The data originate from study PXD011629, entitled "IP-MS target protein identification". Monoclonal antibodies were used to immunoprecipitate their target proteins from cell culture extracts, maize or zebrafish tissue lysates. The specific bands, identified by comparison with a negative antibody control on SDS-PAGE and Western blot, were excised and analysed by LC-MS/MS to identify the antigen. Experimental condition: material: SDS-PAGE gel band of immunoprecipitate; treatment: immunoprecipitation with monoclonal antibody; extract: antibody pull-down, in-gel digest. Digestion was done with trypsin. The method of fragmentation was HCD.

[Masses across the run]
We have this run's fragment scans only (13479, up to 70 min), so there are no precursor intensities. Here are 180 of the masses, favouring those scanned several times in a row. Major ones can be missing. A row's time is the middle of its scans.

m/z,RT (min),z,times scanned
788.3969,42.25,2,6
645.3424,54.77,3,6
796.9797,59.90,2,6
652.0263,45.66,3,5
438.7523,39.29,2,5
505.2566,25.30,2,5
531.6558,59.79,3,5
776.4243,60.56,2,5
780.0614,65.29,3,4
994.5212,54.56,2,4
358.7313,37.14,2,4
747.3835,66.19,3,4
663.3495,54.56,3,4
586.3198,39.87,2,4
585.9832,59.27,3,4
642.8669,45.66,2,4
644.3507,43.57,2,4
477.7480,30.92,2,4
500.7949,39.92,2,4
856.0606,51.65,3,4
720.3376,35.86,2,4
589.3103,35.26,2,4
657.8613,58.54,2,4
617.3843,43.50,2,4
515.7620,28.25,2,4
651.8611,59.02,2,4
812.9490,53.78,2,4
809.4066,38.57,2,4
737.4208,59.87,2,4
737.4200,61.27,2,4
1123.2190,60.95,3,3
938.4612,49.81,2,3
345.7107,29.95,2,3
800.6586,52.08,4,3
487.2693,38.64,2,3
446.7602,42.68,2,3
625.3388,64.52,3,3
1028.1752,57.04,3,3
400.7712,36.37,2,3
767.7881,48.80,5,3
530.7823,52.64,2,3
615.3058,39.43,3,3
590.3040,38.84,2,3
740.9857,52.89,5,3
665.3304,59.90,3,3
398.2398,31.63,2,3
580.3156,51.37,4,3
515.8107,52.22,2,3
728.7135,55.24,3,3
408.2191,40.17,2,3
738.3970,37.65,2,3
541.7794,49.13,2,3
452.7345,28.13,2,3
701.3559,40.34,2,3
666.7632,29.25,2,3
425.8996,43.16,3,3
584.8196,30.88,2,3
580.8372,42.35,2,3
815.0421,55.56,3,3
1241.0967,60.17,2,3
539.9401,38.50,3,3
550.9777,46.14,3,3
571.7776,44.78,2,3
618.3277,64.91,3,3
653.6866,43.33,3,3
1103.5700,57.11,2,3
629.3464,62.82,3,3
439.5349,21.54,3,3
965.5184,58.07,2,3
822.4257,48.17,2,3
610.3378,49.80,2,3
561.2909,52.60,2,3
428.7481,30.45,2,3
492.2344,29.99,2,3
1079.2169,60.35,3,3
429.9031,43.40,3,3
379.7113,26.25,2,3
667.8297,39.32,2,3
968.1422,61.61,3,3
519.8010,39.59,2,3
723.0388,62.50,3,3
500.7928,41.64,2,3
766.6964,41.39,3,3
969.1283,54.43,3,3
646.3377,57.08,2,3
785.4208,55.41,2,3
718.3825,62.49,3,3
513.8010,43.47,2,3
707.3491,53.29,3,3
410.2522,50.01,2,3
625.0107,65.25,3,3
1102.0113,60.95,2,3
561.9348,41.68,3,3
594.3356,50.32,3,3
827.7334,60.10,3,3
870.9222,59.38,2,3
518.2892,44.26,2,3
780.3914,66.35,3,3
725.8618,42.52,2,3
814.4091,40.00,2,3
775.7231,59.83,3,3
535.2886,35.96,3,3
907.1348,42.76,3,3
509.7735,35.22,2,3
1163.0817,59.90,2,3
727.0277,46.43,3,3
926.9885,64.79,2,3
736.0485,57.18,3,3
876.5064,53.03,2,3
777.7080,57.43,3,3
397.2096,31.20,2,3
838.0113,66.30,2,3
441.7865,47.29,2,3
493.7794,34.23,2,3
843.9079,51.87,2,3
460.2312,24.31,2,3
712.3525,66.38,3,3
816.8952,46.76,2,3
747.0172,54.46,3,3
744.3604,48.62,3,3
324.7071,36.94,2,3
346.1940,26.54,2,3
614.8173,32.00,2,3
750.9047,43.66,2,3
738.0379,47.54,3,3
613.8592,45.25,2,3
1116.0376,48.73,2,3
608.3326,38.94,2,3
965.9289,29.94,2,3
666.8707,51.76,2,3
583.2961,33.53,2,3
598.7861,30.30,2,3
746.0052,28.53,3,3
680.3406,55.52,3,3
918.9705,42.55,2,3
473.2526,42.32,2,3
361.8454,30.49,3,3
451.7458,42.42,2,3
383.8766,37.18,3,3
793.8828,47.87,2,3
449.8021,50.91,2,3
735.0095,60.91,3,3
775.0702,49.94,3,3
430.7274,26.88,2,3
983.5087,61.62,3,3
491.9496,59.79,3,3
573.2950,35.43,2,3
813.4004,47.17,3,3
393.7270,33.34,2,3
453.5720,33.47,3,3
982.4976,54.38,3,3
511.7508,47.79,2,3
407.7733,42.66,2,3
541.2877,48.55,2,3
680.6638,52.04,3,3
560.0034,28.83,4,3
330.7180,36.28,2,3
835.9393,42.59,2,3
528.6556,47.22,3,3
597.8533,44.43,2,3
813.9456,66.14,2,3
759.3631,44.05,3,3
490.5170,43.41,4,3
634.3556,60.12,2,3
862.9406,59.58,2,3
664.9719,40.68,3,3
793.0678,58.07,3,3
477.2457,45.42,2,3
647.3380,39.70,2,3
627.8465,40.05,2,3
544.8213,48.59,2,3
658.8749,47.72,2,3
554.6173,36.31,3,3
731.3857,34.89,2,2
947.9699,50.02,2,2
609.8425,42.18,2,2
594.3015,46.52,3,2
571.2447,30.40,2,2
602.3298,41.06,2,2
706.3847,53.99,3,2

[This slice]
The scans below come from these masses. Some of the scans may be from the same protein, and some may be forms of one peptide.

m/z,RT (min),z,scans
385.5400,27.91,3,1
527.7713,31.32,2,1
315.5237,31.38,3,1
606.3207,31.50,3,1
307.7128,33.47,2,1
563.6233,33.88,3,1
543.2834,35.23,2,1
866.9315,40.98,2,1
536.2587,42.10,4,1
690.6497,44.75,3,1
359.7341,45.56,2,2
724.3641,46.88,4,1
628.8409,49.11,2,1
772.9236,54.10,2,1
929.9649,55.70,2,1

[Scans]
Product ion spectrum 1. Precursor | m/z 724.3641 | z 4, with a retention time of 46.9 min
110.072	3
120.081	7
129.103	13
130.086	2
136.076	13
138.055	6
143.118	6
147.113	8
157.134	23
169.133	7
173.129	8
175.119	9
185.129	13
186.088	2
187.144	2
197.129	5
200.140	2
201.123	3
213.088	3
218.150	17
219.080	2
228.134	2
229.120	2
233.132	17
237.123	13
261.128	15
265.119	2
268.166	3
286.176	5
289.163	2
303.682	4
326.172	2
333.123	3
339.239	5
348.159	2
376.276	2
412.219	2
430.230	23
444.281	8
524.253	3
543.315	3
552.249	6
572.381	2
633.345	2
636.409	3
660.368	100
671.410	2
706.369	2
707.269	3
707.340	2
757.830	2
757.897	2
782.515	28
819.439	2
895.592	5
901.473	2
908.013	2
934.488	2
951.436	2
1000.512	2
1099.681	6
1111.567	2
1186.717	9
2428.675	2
Identified fragments: 147.113 [y_1] | 218.150 [y_2] | 430.230 [y_4] | 543.315 [y_5] | 671.410 [y_6] | 706.369 [y_12 2+] | 1000.512 [y_18 2+] | 185.129 [b_2] | 286.176 [b_3] | 129.103 [y_1-H2O] | 130.086 [y_1-NH3] | 200.140 [y_2-H2O] | 201.123 [y_2-NH3] | 412.219 [y_4-H2O] | 268.166 [b_3-H2O] | 901.473 [b_9-CH4SO] | 157.134 [a_2] | 326.172 [int(IPD)] | 333.123 [int(NAM[Oxidation])] | 339.239 [int(KIP)] | 110.072 [imm(H)] | 120.081 [imm(F)] | 136.076 [imm(Y)]
Putative peptide: AITYNAM[Oxidation]LAETSTVFHQNDVKIPDAK picked at isotope +1
Probability correct: 0.75
Alternative assignments: AITYN[Deamidated]AM[Oxidation]LAETSTVFHQNDVKIPDAK - 0.10
From: Transmembrane protein 70, mitochondrial (TMEM70, Q9BUB7, Homo sapiens)

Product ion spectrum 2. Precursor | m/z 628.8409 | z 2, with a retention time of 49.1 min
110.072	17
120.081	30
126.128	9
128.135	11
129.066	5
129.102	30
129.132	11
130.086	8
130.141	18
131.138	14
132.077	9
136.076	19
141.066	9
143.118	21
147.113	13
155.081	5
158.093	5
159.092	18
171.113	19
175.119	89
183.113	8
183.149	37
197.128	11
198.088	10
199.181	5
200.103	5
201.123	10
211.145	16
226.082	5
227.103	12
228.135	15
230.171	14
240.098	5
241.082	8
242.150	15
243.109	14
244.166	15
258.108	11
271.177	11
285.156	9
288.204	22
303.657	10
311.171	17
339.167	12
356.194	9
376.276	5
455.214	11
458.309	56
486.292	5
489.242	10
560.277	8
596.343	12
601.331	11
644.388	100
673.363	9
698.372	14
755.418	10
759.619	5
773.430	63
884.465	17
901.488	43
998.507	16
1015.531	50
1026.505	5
Identified fragments: 175.119 [y_1] | 288.204 [y_2] | 458.309 [y_4] | 644.388 [y_5] | 773.430 [y_6] | 901.488 [y_7] | 1015.531 [y_8] | 129.066 [b_2] | 242.150 [b_3] | 356.194 [b_4] | 158.093 [y_1-NH3] | 271.177 [y_2-NH3] | 755.418 [y_6-H2O] | 884.465 [y_7-NH3] | 998.507 [y_8-NH3] | 339.167 [b_4-NH3] | 143.118 [int(GL-CO)] | 171.113 [int(GL)] | 228.135 [int(LN)] | 240.098 [int(QE-H2O)] | 243.109 [int(NQ)] | 258.108 [int(QE)] | 285.156 [int(GLN)] | 159.092 [imm(W)]
Putative peptide: AGLNQEWGLIR
Probability correct: 0.99
From: Phosphorylase b kinase regulatory subunit alpha, liver isoform (PHKA2, P46019, Homo sapiens)

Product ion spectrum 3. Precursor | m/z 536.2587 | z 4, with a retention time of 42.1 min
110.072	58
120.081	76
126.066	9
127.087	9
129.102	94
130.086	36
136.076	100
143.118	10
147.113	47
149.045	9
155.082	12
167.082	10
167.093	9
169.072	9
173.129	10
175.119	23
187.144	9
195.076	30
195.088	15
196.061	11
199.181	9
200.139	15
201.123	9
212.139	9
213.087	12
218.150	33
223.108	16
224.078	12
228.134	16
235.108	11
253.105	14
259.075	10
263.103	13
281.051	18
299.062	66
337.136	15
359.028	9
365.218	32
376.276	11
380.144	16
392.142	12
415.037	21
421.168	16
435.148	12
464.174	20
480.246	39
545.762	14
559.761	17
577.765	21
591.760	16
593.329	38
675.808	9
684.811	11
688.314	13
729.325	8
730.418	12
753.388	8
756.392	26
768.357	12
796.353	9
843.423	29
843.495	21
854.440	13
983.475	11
Identified fragments: 147.113 [y_1] | 218.150 [y_2] | 365.218 [y_3] | 480.246 [y_4] | 593.329 [y_5] | 756.392 [y_6] | 843.423 [y_7] | 129.102 [y_1-H2O] | 130.086 [y_1-NH3] | 200.139 [y_2-H2O] | 201.123 [y_2-NH3] | 213.087 [b_2-CH4SO] | 259.075 [b_2-H2O] | 688.314 [b_6-H2O] | 591.760 [b_10-H2O 2+] | 684.811 [b_12-H2O 2+] | 127.087 [int(PG-CO)] | 155.082 [int(PG)] | 167.093 [int(HG-CO)] | 195.088 [int(HG)] | 235.108 [int(DF-CO)] | 263.103 [int(DF)] | 110.072 [imm(H)] | 120.081 [imm(F)] | 136.076 [imm(Y)]
Putative peptide: EM[Oxidation]KPGFYHGHVSYLDFAK
Probability correct: 0.90
From: Heparan sulfate 2-O-sulfotransferase 1 (HS2ST1, Q7LGA3, Homo sapiens)

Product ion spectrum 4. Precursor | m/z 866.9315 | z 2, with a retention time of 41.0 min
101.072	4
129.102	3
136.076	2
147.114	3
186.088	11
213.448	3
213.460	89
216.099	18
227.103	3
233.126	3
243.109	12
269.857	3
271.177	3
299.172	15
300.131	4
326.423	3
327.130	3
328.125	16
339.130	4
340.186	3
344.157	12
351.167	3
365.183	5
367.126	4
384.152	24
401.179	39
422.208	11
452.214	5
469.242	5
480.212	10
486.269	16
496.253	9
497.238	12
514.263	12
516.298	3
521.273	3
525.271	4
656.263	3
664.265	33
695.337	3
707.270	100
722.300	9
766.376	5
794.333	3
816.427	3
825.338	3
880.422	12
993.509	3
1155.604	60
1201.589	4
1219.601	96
Identified fragments: 147.114 [y_1] | 365.183 [y_3] | 422.208 [y_4] | 521.273 [y_5] | 695.337 [y_7] | 766.376 [y_8] | 880.422 [y_9] | 993.509 [y_10] | 1219.601 [y_12] | 216.099 [b_2] | 344.157 [b_3] | 401.179 [b_4] | 514.263 [b_5] | 129.102 [y_1-H2O] | 816.427 [y_9-CH4SO] | 1155.604 [y_12-CH4SO] | 1201.589 [y_12-H2O] | 327.130 [b_3-NH3] | 384.152 [b_4-NH3] | 496.253 [b_5-H2O] | 497.238 [b_5-NH3] | 486.269 [a_5] | 299.172 [int(QGI)] | 300.131 [int(NQG)] | 340.186 [int(IPE)] | 525.271 [int(PELNA)] | 101.072 [imm(Q)]
Putative peptide: TNQGIPELNASSVGM[Oxidation]AK
Probability correct: 0.99
From: Phosphorylase b kinase regulatory subunit alpha, liver isoform (PHKA2, P46019, Homo sapiens)

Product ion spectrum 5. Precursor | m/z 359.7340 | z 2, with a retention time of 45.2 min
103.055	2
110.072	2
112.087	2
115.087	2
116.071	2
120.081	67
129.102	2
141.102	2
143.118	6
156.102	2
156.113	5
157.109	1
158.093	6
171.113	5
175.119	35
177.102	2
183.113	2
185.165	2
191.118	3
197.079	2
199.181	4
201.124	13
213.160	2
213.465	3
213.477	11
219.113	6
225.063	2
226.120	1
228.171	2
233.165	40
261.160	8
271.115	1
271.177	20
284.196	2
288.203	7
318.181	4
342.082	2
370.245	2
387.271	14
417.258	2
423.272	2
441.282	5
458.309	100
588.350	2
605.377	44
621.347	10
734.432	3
Identified fragments: nothing assigned
Putative peptide: no peptide assigned

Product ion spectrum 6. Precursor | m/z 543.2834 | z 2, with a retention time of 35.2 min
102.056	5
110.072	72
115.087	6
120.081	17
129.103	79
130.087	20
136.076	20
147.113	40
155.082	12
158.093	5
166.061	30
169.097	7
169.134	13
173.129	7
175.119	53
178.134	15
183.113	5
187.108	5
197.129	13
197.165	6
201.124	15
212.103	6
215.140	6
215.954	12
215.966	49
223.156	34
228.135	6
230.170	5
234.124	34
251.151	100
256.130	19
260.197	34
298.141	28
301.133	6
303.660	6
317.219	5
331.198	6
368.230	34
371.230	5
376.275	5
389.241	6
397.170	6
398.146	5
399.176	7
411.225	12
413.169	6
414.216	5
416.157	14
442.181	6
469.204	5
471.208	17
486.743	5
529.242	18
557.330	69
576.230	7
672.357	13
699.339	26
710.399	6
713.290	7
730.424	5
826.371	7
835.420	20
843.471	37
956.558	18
Identified fragments: 147.113 [y_1] | 260.197 [y_2] | 389.241 [y_3] | 557.330 [y_5] | 672.357 [y_6] | 835.420 [y_7] | 486.743 [y_8 2+] | 251.151 [b_2] | 414.216 [b_3] | 529.242 [b_4] | 826.371 [b_7] | 129.103 [y_1-H2O] | 130.087 [y_1-NH3] | 371.230 [y_3-H2O] | 223.156 [a_2] | 298.141 [int(PAE)] | 411.225 [int(PAEL)] | 413.169 [int(DPAE)] | 416.157 [int(HYD)] | 102.056 [imm(E)] | 110.072 [imm(H)] | 136.076 [imm(Y)]
Putative peptide: LHYDPAELK
Probability correct: 0.99
From: Phosphorylase b kinase regulatory subunit alpha, liver isoform (PHKA2, P46019, Homo sapiens)

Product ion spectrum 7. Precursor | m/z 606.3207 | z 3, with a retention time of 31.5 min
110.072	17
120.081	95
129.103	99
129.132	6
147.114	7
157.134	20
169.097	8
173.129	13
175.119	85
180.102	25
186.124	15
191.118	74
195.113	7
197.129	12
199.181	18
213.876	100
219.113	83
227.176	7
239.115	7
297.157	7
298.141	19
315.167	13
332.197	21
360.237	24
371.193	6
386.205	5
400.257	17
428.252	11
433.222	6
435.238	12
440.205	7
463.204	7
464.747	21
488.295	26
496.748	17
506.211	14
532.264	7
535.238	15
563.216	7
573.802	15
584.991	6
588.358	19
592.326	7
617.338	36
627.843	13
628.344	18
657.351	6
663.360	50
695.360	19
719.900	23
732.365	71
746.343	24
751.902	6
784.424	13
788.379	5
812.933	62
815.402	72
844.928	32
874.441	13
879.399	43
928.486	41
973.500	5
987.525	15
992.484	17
Identified fragments: 175.119 [y_1] | 435.238 [y_3] | 695.360 [y_12 2+] | 751.902 [y_13 2+] | 844.928 [y_15 2+] | 186.124 [b_2] | 315.167 [b_3] | 428.252 [b_4] | 663.360 [y_12-CH4SO 2+] | 719.900 [y_13-CH4SO 2+] | 812.933 [y_15-CH4SO 2+] | 169.097 [b_2-NH3] | 297.157 [b_3-H2O] | 298.141 [b_3-NH3] | 400.257 [a_4] | 584.991 [precursor-CH4SO 3+] | 110.072 [imm(H)]
Putative peptide: KGEIAASIATHM[Oxidation]RPYR
Probability correct: 0.90
From: Protein SCO1 homolog, mitochondrial (SCO1, O75880, Homo sapiens)

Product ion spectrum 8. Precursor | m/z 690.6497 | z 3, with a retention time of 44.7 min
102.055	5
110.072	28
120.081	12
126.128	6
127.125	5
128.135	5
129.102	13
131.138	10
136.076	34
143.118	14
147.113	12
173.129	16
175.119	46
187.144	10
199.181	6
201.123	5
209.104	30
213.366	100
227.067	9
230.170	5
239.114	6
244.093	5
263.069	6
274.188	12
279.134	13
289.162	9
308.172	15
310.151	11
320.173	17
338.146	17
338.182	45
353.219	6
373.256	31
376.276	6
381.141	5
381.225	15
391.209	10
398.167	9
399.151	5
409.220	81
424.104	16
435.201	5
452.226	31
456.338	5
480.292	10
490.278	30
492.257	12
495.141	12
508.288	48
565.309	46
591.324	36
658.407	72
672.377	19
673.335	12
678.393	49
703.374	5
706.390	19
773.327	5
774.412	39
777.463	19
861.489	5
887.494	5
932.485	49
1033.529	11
Identified fragments: 175.119 [y_1] | 289.162 [y_2] | 452.226 [y_3] | 565.309 [y_4] | 678.393 [y_5] | 777.463 [y_6] | 244.093 [b_2] | 773.327 [b_7] | 435.201 [y_3-NH3] | 227.067 [b_2-NH3] | 398.167 [b_4-H2O] | 399.151 [b_4-NH3] | 102.055 [imm(E)] | 136.076 [imm(Y)]
Putative peptide: QDATLDEEEDM[Oxidation]VIIYNR
Probability correct: 0.99
From: Heparan sulfate 2-O-sulfotransferase 1 (HS2ST1, Q7LGA3, Homo sapiens)

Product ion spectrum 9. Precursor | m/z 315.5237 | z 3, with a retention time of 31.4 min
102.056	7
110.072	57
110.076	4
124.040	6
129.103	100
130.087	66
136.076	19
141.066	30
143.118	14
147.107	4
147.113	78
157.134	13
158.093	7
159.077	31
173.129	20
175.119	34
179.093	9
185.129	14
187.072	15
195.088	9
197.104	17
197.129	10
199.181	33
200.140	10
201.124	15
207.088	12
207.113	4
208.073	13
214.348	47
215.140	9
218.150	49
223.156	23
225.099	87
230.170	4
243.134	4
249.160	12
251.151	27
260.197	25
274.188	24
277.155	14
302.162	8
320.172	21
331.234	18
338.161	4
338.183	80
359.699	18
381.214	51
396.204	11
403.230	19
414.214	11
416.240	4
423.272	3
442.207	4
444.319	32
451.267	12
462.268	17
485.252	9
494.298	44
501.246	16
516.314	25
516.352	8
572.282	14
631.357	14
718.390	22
Identified fragments: 147.113 [y_1] | 218.150 [y_2] | 381.214 [y_3] | 494.298 [y_4] | 631.357 [y_5] | 718.390 [y_6] | 359.699 [y_6 2+] | 416.240 [y_7 2+] | 451.267 [b_4] | 129.103 [y_1-H2O] | 130.087 [y_1-NH3] | 200.140 [y_2-H2O] | 201.124 [y_2-NH3] | 199.181 [a_2] | 423.272 [a_4] | 320.172 [int(LSH-H2O)] | 338.183 [int(LSH)] | 414.214 [int(HIY)] | 485.252 [int(HIYA)] | 501.246 [int(SHIY)] | 110.072 [imm(H)] | 136.076 [imm(Y)]
Putative peptide: ILSHIYAK
Probability correct: 0.99
From: Phosphorylase b kinase regulatory subunit alpha, liver isoform (PHKA2, P46019, Homo sapiens)

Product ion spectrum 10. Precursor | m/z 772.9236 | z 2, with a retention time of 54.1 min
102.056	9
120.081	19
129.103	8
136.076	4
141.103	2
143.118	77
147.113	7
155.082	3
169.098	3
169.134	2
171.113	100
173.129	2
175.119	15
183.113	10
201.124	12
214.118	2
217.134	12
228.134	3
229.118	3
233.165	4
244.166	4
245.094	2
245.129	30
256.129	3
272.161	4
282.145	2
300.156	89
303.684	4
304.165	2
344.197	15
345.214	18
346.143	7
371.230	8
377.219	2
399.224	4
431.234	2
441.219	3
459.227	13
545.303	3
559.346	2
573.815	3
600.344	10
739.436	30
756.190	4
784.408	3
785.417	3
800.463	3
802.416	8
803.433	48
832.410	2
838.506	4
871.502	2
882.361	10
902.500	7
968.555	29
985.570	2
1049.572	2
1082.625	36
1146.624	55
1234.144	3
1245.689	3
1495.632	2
Identified fragments: 147.113 [y_1] | 345.214 [y_3] | 559.346 [y_5] | 803.433 [y_7] | 902.500 [y_8] | 1049.572 [y_9] | 1146.624 [y_10] | 573.815 [y_10 2+] | 1245.689 [y_11] | 171.113 [b_2] | 300.156 [b_3] | 399.224 [b_4] | 129.103 [y_1-H2O] | 739.436 [y_7-CH4SO] | 785.417 [y_7-H2O] | 838.506 [y_8-CH4SO] | 985.570 [y_9-CH4SO] | 1082.625 [y_10-CH4SO] | 282.145 [b_3-H2O] | 143.118 [a_2] | 272.161 [a_3] | 371.230 [a_4] | 201.124 [int(EV-CO)] | 217.134 [int(PF-CO)] | 229.118 [int(EV)] | 245.094 [int(PM[Oxidation])] | 245.129 [int(PF)] | 344.197 [int(VPF)] | 346.143 [int(PM[Oxidation]T)] | 459.227 [int(PM[Oxidation]TL)] | 102.056 [imm(E)] | 120.081 [imm(F)]
Putative peptide: GLEVPFVPM[Oxidation]TLPTK
Probability correct: 0.99
From: Phosphorylase b kinase regulatory subunit alpha, liver isoform (PHKA2, P46019, Homo sapiens)
Further peaks fit a co-eluting peptide: SPAASSFGSPGFSGLPASLATGPVR/3 at m/z 773.40, with 175.119 [y_1] | 256.129 [b_3] | 600.344 [y_6] | 800.463 [y_8] | 871.502 [y_9] | 968.555 [y_10]

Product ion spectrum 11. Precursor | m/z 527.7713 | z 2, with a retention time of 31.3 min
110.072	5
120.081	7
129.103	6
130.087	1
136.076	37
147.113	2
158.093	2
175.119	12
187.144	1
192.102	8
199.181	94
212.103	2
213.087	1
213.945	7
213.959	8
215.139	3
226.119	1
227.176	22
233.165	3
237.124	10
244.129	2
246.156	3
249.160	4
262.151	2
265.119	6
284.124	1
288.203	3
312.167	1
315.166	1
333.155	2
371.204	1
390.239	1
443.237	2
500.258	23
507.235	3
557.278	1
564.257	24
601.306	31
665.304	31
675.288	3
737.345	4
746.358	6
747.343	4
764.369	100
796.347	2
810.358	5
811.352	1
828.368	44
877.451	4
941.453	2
Identified fragments: 175.119 [y_1] | 246.156 [y_2] | 507.235 [y_4] | 564.257 [y_5] | 665.304 [y_6] | 333.155 [y_6 2+] | 828.368 [y_7] | 941.453 [y_8] | 227.176 [b_2] | 390.239 [b_3] | 158.093 [y_1-NH3] | 443.237 [y_4-CH4SO] | 500.258 [y_5-CH4SO] | 601.306 [y_6-CH4SO] | 764.369 [y_7-CH4SO] | 810.358 [y_7-H2O] | 877.451 [y_8-CH4SO] | 199.181 [a_2] | 237.124 [int(YT-CO)] | 265.119 [int(YT)] | 136.076 [imm(Y)]
Putative peptide: LIYTGNM[Oxidation]AR
Probability correct: 0.99
From: Transmembrane protein 70, mitochondrial (TMEM70, Q9BUB7, Homo sapiens)

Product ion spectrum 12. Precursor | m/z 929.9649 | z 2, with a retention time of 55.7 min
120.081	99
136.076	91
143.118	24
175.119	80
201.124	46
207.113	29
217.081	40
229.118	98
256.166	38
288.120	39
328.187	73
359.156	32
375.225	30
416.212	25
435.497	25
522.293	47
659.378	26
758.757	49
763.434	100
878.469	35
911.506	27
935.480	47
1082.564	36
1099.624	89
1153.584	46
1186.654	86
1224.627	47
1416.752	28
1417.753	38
Identified fragments: nothing assigned
Putative peptide: no peptide assigned

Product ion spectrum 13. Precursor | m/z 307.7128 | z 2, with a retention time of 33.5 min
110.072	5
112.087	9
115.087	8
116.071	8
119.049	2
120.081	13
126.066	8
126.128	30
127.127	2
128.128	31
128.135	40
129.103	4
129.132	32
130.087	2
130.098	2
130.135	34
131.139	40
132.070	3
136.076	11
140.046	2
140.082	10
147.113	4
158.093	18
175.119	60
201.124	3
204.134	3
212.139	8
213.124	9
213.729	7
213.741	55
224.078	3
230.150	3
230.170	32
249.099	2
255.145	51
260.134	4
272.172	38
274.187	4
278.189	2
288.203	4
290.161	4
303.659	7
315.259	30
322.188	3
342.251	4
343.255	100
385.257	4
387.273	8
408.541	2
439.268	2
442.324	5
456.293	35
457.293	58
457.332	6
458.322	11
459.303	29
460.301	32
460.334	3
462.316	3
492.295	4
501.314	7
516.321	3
Identified fragments: nothing assigned
Putative peptide: unknown

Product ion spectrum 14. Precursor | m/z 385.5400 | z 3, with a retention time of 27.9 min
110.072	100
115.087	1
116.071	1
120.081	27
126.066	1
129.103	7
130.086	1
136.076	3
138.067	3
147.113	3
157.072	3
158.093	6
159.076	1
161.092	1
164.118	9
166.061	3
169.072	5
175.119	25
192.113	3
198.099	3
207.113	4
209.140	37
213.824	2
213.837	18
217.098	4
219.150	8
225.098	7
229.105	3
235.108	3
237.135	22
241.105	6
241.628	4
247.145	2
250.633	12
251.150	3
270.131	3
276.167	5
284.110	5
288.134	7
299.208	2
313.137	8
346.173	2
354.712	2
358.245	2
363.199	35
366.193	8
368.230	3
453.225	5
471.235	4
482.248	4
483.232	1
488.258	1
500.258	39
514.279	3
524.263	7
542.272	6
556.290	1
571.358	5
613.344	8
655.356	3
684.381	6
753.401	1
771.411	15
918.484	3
Identified fragments: 175.119 [y_1] | 276.167 [y_2] | 363.199 [y_3] | 500.258 [y_4] | 250.633 [y_4 2+] | 613.344 [y_5] | 684.381 [y_6] | 771.411 [y_7] | 918.484 [y_8] | 237.135 [b_2] | 471.235 [b_4] | 542.272 [b_5] | 655.356 [b_6] | 158.093 [y_1-NH3] | 346.173 [y_3-NH3] | 482.248 [y_4-H2O] | 483.232 [y_4-NH3] | 241.628 [y_4-H2O 2+] | 753.401 [y_7-H2O] | 366.193 [b_3-H2O] | 453.225 [b_4-H2O] | 524.263 [b_5-H2O] | 209.140 [a_2] | 514.279 [a_5] | 159.076 [int(SA)] | 207.113 [int(FS-CO)] | 217.098 [int(FS-H2O)] | 219.150 [int(VF-CO)] | 225.098 [int(HS)] | 235.108 [int(FS)] | 247.145 [int(VF)] | 251.150 [int(IH)] | 110.072 [imm(H)] | 120.081 [imm(F)]
Putative peptide: HVFSAIHSTR
Probability correct: 0.99
From: Phosphorylase b kinase regulatory subunit alpha, liver isoform (PHKA2, P46019, Homo sapiens)

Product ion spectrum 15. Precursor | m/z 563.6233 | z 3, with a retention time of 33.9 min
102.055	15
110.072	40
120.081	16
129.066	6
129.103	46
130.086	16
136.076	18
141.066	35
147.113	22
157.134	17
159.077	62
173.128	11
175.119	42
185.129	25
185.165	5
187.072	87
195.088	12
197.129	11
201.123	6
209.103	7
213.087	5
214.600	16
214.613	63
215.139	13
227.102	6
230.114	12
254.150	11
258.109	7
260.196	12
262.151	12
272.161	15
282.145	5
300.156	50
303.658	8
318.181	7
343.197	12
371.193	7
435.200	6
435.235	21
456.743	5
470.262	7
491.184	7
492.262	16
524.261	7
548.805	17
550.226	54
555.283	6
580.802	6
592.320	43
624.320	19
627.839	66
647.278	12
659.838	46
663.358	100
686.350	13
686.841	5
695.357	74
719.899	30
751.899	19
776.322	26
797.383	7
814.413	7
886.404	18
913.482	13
Compared with scan 7, this peptide measures about 128.09 Da lighter. Recurring here: that scan's y_1, y_3, y_12 2+ and y_13 2+. Shifted by that mass: scan 7's b_3 to 187.072 (b_2 here), b_4 to 300.156 (b_3 here).
Identified fragments: 175.119 [y_1] | 435.235 [y_3] | 524.261 [y_8 2+] | 580.802 [y_9 2+] | 624.320 [y_10 2+] | 659.838 [y_11 2+] | 695.357 [y_12 2+] | 751.899 [y_13 2+] | 187.072 [b_2] | 300.156 [b_3] | 371.193 [b_4] | 492.262 [y_8-CH4SO 2+] | 548.805 [y_9-CH4SO 2+] | 592.320 [y_10-CH4SO 2+] | 627.839 [y_11-CH4SO 2+] | 663.358 [y_12-CH4SO 2+] | 686.350 [y_12-H2O 2+] | 686.841 [y_12-NH3 2+] | 719.899 [y_13-CH4SO 2+] | 282.145 [b_3-H2O] | 159.077 [a_2] | 272.161 [a_3] | 343.197 [a_4] | 230.114 [int(AAS)] | 102.055 [imm(E)] | 110.072 [imm(H)] | 136.076 [imm(Y)]
Putative peptide: GEIAASIATHM[Oxidation]RPYR
Probability correct: 0.99
From: Protein SCO1 homolog, mitochondrial (SCO1, O75880, Homo sapiens)

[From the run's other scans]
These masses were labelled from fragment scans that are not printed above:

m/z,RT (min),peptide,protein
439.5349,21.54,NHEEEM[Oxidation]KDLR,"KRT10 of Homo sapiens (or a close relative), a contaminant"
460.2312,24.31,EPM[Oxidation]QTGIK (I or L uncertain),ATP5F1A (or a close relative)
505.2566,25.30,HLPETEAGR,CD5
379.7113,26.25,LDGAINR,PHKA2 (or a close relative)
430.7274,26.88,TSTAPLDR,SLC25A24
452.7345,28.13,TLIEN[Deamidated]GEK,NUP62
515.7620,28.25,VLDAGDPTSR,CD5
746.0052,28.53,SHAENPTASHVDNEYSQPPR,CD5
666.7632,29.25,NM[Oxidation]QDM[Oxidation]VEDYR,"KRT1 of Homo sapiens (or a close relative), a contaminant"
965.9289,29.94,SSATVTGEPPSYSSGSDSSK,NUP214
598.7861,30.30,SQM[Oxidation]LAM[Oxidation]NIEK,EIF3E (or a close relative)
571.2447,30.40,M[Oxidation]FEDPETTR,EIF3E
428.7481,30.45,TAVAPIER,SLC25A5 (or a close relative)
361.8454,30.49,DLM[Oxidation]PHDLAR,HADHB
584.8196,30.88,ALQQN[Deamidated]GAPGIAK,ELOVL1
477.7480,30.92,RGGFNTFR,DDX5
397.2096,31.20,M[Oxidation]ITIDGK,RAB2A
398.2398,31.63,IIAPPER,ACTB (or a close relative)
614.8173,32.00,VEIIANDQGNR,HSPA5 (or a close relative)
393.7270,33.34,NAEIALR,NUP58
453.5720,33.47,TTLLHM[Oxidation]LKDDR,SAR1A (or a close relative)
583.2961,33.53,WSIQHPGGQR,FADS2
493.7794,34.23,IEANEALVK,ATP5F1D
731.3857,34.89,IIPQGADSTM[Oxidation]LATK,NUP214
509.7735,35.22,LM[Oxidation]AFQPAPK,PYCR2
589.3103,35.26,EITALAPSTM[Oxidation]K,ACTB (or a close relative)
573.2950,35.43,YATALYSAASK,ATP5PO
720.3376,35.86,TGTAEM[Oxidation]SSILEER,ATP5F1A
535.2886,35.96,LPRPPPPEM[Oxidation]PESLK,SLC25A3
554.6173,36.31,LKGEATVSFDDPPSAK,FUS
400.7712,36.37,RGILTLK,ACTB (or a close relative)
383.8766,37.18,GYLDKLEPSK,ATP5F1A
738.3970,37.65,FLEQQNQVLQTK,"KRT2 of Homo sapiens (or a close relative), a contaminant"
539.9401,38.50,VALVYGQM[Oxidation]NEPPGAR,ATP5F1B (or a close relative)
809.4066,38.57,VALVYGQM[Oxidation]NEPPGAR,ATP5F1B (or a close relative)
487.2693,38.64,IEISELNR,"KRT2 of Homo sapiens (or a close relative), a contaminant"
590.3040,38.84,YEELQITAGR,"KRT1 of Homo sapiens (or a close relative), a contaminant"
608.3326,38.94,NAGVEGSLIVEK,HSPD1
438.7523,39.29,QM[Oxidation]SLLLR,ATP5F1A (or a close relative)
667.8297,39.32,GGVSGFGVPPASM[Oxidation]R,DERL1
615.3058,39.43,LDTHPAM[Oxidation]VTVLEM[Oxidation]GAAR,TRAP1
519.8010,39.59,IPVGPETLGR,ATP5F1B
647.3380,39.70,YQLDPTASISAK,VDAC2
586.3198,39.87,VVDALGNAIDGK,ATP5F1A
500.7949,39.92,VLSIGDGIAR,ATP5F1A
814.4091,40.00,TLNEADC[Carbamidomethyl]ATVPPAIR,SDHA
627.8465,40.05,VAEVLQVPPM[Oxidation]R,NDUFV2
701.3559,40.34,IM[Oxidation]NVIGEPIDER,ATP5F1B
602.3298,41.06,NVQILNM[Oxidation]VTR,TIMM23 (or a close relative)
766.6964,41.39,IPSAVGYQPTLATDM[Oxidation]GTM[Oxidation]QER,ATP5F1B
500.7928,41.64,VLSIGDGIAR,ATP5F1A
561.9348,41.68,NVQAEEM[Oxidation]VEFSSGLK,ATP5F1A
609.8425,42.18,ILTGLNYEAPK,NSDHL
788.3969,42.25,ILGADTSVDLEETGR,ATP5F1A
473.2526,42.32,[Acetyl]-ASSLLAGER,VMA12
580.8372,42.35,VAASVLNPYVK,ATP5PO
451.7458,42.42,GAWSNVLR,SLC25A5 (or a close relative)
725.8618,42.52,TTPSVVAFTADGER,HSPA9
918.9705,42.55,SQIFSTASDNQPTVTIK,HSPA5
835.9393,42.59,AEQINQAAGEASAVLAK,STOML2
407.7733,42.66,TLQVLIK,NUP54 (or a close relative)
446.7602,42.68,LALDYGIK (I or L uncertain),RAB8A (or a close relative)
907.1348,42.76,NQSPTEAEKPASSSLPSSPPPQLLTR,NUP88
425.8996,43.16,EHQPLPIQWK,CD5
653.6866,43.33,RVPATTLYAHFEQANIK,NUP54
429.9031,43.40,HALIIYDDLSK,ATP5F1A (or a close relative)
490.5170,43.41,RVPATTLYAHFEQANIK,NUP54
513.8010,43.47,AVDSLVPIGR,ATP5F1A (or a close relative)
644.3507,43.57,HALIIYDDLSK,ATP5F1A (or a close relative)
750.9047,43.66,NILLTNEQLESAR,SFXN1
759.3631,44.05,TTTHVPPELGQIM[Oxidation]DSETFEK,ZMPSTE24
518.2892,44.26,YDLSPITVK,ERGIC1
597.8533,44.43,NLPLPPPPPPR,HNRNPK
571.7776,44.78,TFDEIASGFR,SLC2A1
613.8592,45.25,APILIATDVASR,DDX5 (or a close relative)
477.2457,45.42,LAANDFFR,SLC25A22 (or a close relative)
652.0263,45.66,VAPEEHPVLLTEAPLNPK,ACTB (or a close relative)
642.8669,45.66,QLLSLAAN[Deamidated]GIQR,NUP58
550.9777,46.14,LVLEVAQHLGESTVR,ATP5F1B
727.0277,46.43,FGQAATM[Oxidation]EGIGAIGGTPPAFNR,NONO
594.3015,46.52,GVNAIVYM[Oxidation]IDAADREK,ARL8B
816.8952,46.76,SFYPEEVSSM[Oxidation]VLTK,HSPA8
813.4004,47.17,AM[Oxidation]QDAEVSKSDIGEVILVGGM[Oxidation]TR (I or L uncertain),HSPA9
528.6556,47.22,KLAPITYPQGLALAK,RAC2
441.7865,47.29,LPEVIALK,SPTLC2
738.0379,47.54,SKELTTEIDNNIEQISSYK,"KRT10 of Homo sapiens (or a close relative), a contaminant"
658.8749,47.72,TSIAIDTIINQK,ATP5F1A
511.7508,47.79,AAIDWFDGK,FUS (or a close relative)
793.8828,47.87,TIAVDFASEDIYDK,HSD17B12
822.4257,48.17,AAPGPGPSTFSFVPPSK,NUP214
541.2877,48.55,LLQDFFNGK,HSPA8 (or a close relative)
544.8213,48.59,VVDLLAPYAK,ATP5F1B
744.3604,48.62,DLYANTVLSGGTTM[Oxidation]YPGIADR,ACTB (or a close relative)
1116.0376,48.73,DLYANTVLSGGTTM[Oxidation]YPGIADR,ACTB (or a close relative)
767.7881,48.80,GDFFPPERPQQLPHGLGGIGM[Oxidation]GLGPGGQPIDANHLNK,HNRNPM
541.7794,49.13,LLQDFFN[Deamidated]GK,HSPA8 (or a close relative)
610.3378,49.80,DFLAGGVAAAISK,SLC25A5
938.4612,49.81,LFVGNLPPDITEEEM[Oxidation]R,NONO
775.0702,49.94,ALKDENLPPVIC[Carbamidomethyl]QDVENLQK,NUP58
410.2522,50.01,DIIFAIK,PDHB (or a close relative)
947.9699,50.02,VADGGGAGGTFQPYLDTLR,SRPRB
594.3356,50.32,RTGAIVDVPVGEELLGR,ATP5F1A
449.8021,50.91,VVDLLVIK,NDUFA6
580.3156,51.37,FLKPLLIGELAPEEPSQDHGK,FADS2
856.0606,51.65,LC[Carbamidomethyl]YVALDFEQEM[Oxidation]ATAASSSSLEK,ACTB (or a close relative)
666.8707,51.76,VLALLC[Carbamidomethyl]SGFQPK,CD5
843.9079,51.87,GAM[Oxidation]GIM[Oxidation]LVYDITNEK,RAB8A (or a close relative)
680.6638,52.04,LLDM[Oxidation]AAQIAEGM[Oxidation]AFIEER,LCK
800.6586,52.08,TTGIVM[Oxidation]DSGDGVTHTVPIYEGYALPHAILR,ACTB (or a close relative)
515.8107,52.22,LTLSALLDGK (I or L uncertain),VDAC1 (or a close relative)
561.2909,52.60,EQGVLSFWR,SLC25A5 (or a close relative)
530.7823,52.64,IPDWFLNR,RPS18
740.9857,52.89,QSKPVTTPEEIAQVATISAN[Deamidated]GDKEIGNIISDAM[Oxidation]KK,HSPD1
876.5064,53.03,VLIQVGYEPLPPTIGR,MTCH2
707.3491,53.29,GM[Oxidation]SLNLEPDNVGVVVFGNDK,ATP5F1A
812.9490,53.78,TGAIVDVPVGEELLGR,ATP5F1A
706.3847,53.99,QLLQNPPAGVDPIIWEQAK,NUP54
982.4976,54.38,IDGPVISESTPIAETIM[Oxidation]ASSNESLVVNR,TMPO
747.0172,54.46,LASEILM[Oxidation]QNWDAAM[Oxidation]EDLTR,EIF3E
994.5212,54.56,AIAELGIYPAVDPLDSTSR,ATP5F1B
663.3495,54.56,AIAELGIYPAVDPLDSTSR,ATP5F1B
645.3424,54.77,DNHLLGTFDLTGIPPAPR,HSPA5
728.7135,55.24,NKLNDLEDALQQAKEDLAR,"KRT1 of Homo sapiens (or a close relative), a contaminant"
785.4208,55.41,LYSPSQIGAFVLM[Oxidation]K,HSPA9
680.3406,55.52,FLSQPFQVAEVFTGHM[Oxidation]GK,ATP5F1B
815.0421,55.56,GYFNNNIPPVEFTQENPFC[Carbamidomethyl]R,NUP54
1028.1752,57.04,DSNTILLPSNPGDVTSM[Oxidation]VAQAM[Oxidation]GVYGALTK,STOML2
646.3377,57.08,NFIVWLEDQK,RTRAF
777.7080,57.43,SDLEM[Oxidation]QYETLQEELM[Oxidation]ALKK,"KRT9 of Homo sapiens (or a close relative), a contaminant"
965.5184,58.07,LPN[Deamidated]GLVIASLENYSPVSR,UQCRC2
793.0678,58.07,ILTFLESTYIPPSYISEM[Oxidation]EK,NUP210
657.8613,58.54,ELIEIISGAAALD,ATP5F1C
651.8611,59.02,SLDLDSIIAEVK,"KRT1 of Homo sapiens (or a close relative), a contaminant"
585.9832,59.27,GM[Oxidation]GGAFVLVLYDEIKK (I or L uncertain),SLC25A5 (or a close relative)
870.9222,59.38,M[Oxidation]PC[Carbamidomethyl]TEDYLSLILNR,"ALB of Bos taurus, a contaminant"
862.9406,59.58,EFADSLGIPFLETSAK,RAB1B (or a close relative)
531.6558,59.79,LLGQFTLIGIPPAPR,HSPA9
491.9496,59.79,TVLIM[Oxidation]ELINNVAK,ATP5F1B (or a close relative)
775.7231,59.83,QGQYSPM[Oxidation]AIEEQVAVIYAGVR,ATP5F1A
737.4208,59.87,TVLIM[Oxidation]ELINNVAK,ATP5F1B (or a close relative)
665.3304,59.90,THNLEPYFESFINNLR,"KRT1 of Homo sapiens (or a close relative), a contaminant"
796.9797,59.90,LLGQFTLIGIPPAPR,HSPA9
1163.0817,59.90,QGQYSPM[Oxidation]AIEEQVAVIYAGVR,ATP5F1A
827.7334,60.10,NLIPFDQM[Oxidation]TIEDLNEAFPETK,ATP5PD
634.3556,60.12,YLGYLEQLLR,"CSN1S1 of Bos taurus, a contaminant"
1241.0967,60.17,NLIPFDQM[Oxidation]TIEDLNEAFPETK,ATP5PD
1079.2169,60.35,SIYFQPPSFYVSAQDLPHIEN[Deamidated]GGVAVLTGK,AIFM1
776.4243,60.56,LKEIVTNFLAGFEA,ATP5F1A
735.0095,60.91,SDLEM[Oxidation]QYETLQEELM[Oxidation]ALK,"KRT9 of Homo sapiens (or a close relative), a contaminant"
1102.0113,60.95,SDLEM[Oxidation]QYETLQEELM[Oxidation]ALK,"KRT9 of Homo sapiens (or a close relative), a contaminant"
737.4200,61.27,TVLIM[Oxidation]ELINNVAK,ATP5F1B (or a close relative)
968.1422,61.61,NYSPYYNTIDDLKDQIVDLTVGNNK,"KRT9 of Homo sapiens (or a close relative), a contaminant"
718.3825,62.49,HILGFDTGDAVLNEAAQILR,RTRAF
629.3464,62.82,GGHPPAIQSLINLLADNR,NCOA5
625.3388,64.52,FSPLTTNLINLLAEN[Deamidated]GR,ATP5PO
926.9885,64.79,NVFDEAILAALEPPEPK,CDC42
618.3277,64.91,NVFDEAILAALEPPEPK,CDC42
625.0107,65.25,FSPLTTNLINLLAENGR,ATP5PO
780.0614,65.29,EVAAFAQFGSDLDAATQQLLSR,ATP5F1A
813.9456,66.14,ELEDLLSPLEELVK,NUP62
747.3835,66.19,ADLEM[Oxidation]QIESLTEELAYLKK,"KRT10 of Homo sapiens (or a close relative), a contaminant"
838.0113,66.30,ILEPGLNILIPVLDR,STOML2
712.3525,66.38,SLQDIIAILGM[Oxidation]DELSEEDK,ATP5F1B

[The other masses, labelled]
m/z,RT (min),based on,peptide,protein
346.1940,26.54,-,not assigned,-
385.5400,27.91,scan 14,HVFSAIHSTR,PHKA2
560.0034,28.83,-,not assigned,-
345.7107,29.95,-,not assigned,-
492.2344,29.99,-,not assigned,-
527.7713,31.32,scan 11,LIYTGNM[Oxidation]AR,TMEM70
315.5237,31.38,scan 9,ILSHIYAK,PHKA2
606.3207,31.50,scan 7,KGEIAASIATHM[Oxidation]RPYR,SCO1
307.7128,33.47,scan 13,not assigned,-
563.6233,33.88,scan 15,GEIAASIATHM[Oxidation]RPYR,SCO1
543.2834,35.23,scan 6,LHYDPAELK,PHKA2
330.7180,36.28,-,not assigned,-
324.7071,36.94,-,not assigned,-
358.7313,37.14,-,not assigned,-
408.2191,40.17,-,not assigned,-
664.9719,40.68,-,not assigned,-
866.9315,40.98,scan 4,TNQGIPELNASSVGM[Oxidation]AK,PHKA2
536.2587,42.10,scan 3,EM[Oxidation]KPGFYHGHVSYLDFAK,HS2ST1
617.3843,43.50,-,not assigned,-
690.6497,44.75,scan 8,QDATLDEEEDM[Oxidation]VIIYNR,HS2ST1
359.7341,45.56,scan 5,not assigned,-
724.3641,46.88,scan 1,AITYNAM[Oxidation]LAETSTVFHQNDVKIPDAK picked at isotope +1 (uncertain),TMEM70
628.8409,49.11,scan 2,AGLNQEWGLIR,PHKA2
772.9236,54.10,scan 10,GLEVPFVPM[Oxidation]TLPTK,PHKA2
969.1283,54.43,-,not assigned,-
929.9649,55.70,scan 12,not assigned,-
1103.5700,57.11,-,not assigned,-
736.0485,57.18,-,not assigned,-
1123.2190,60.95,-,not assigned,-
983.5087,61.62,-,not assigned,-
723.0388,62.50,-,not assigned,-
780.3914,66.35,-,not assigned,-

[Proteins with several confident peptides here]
- Scans 1 and 11: 2 peptides of Transmembrane protein 70, mitochondrial (TMEM70, Q9BUB7, Homo sapiens). These scans cover residues 94-102 and 181-206 of its 260 residues.
- Scans 2, 4, 6, 9, 10 and 14: 6 peptides of Phosphorylase b kinase regulatory subunit alpha, liver isoform (PHKA2, P46019, Homo sapiens). These scans cover residues 190-206, 311-319, 478-485, 688-697, 708-721 and 814-824 of its 1235 residues.
- Scans 3 and 8: 2 peptides of Heparan sulfate 2-O-sulfotransferase 1 (HS2ST1, Q7LGA3, Homo sapiens). These scans cover residues 64-80 and 133-150 of its 356 residues.
- Scans 7 and 15: 2 peptides of Protein SCO1 homolog, mitochondrial (SCO1, O75880, Homo sapiens). These scans cover residues 283-298 of its 301 residues.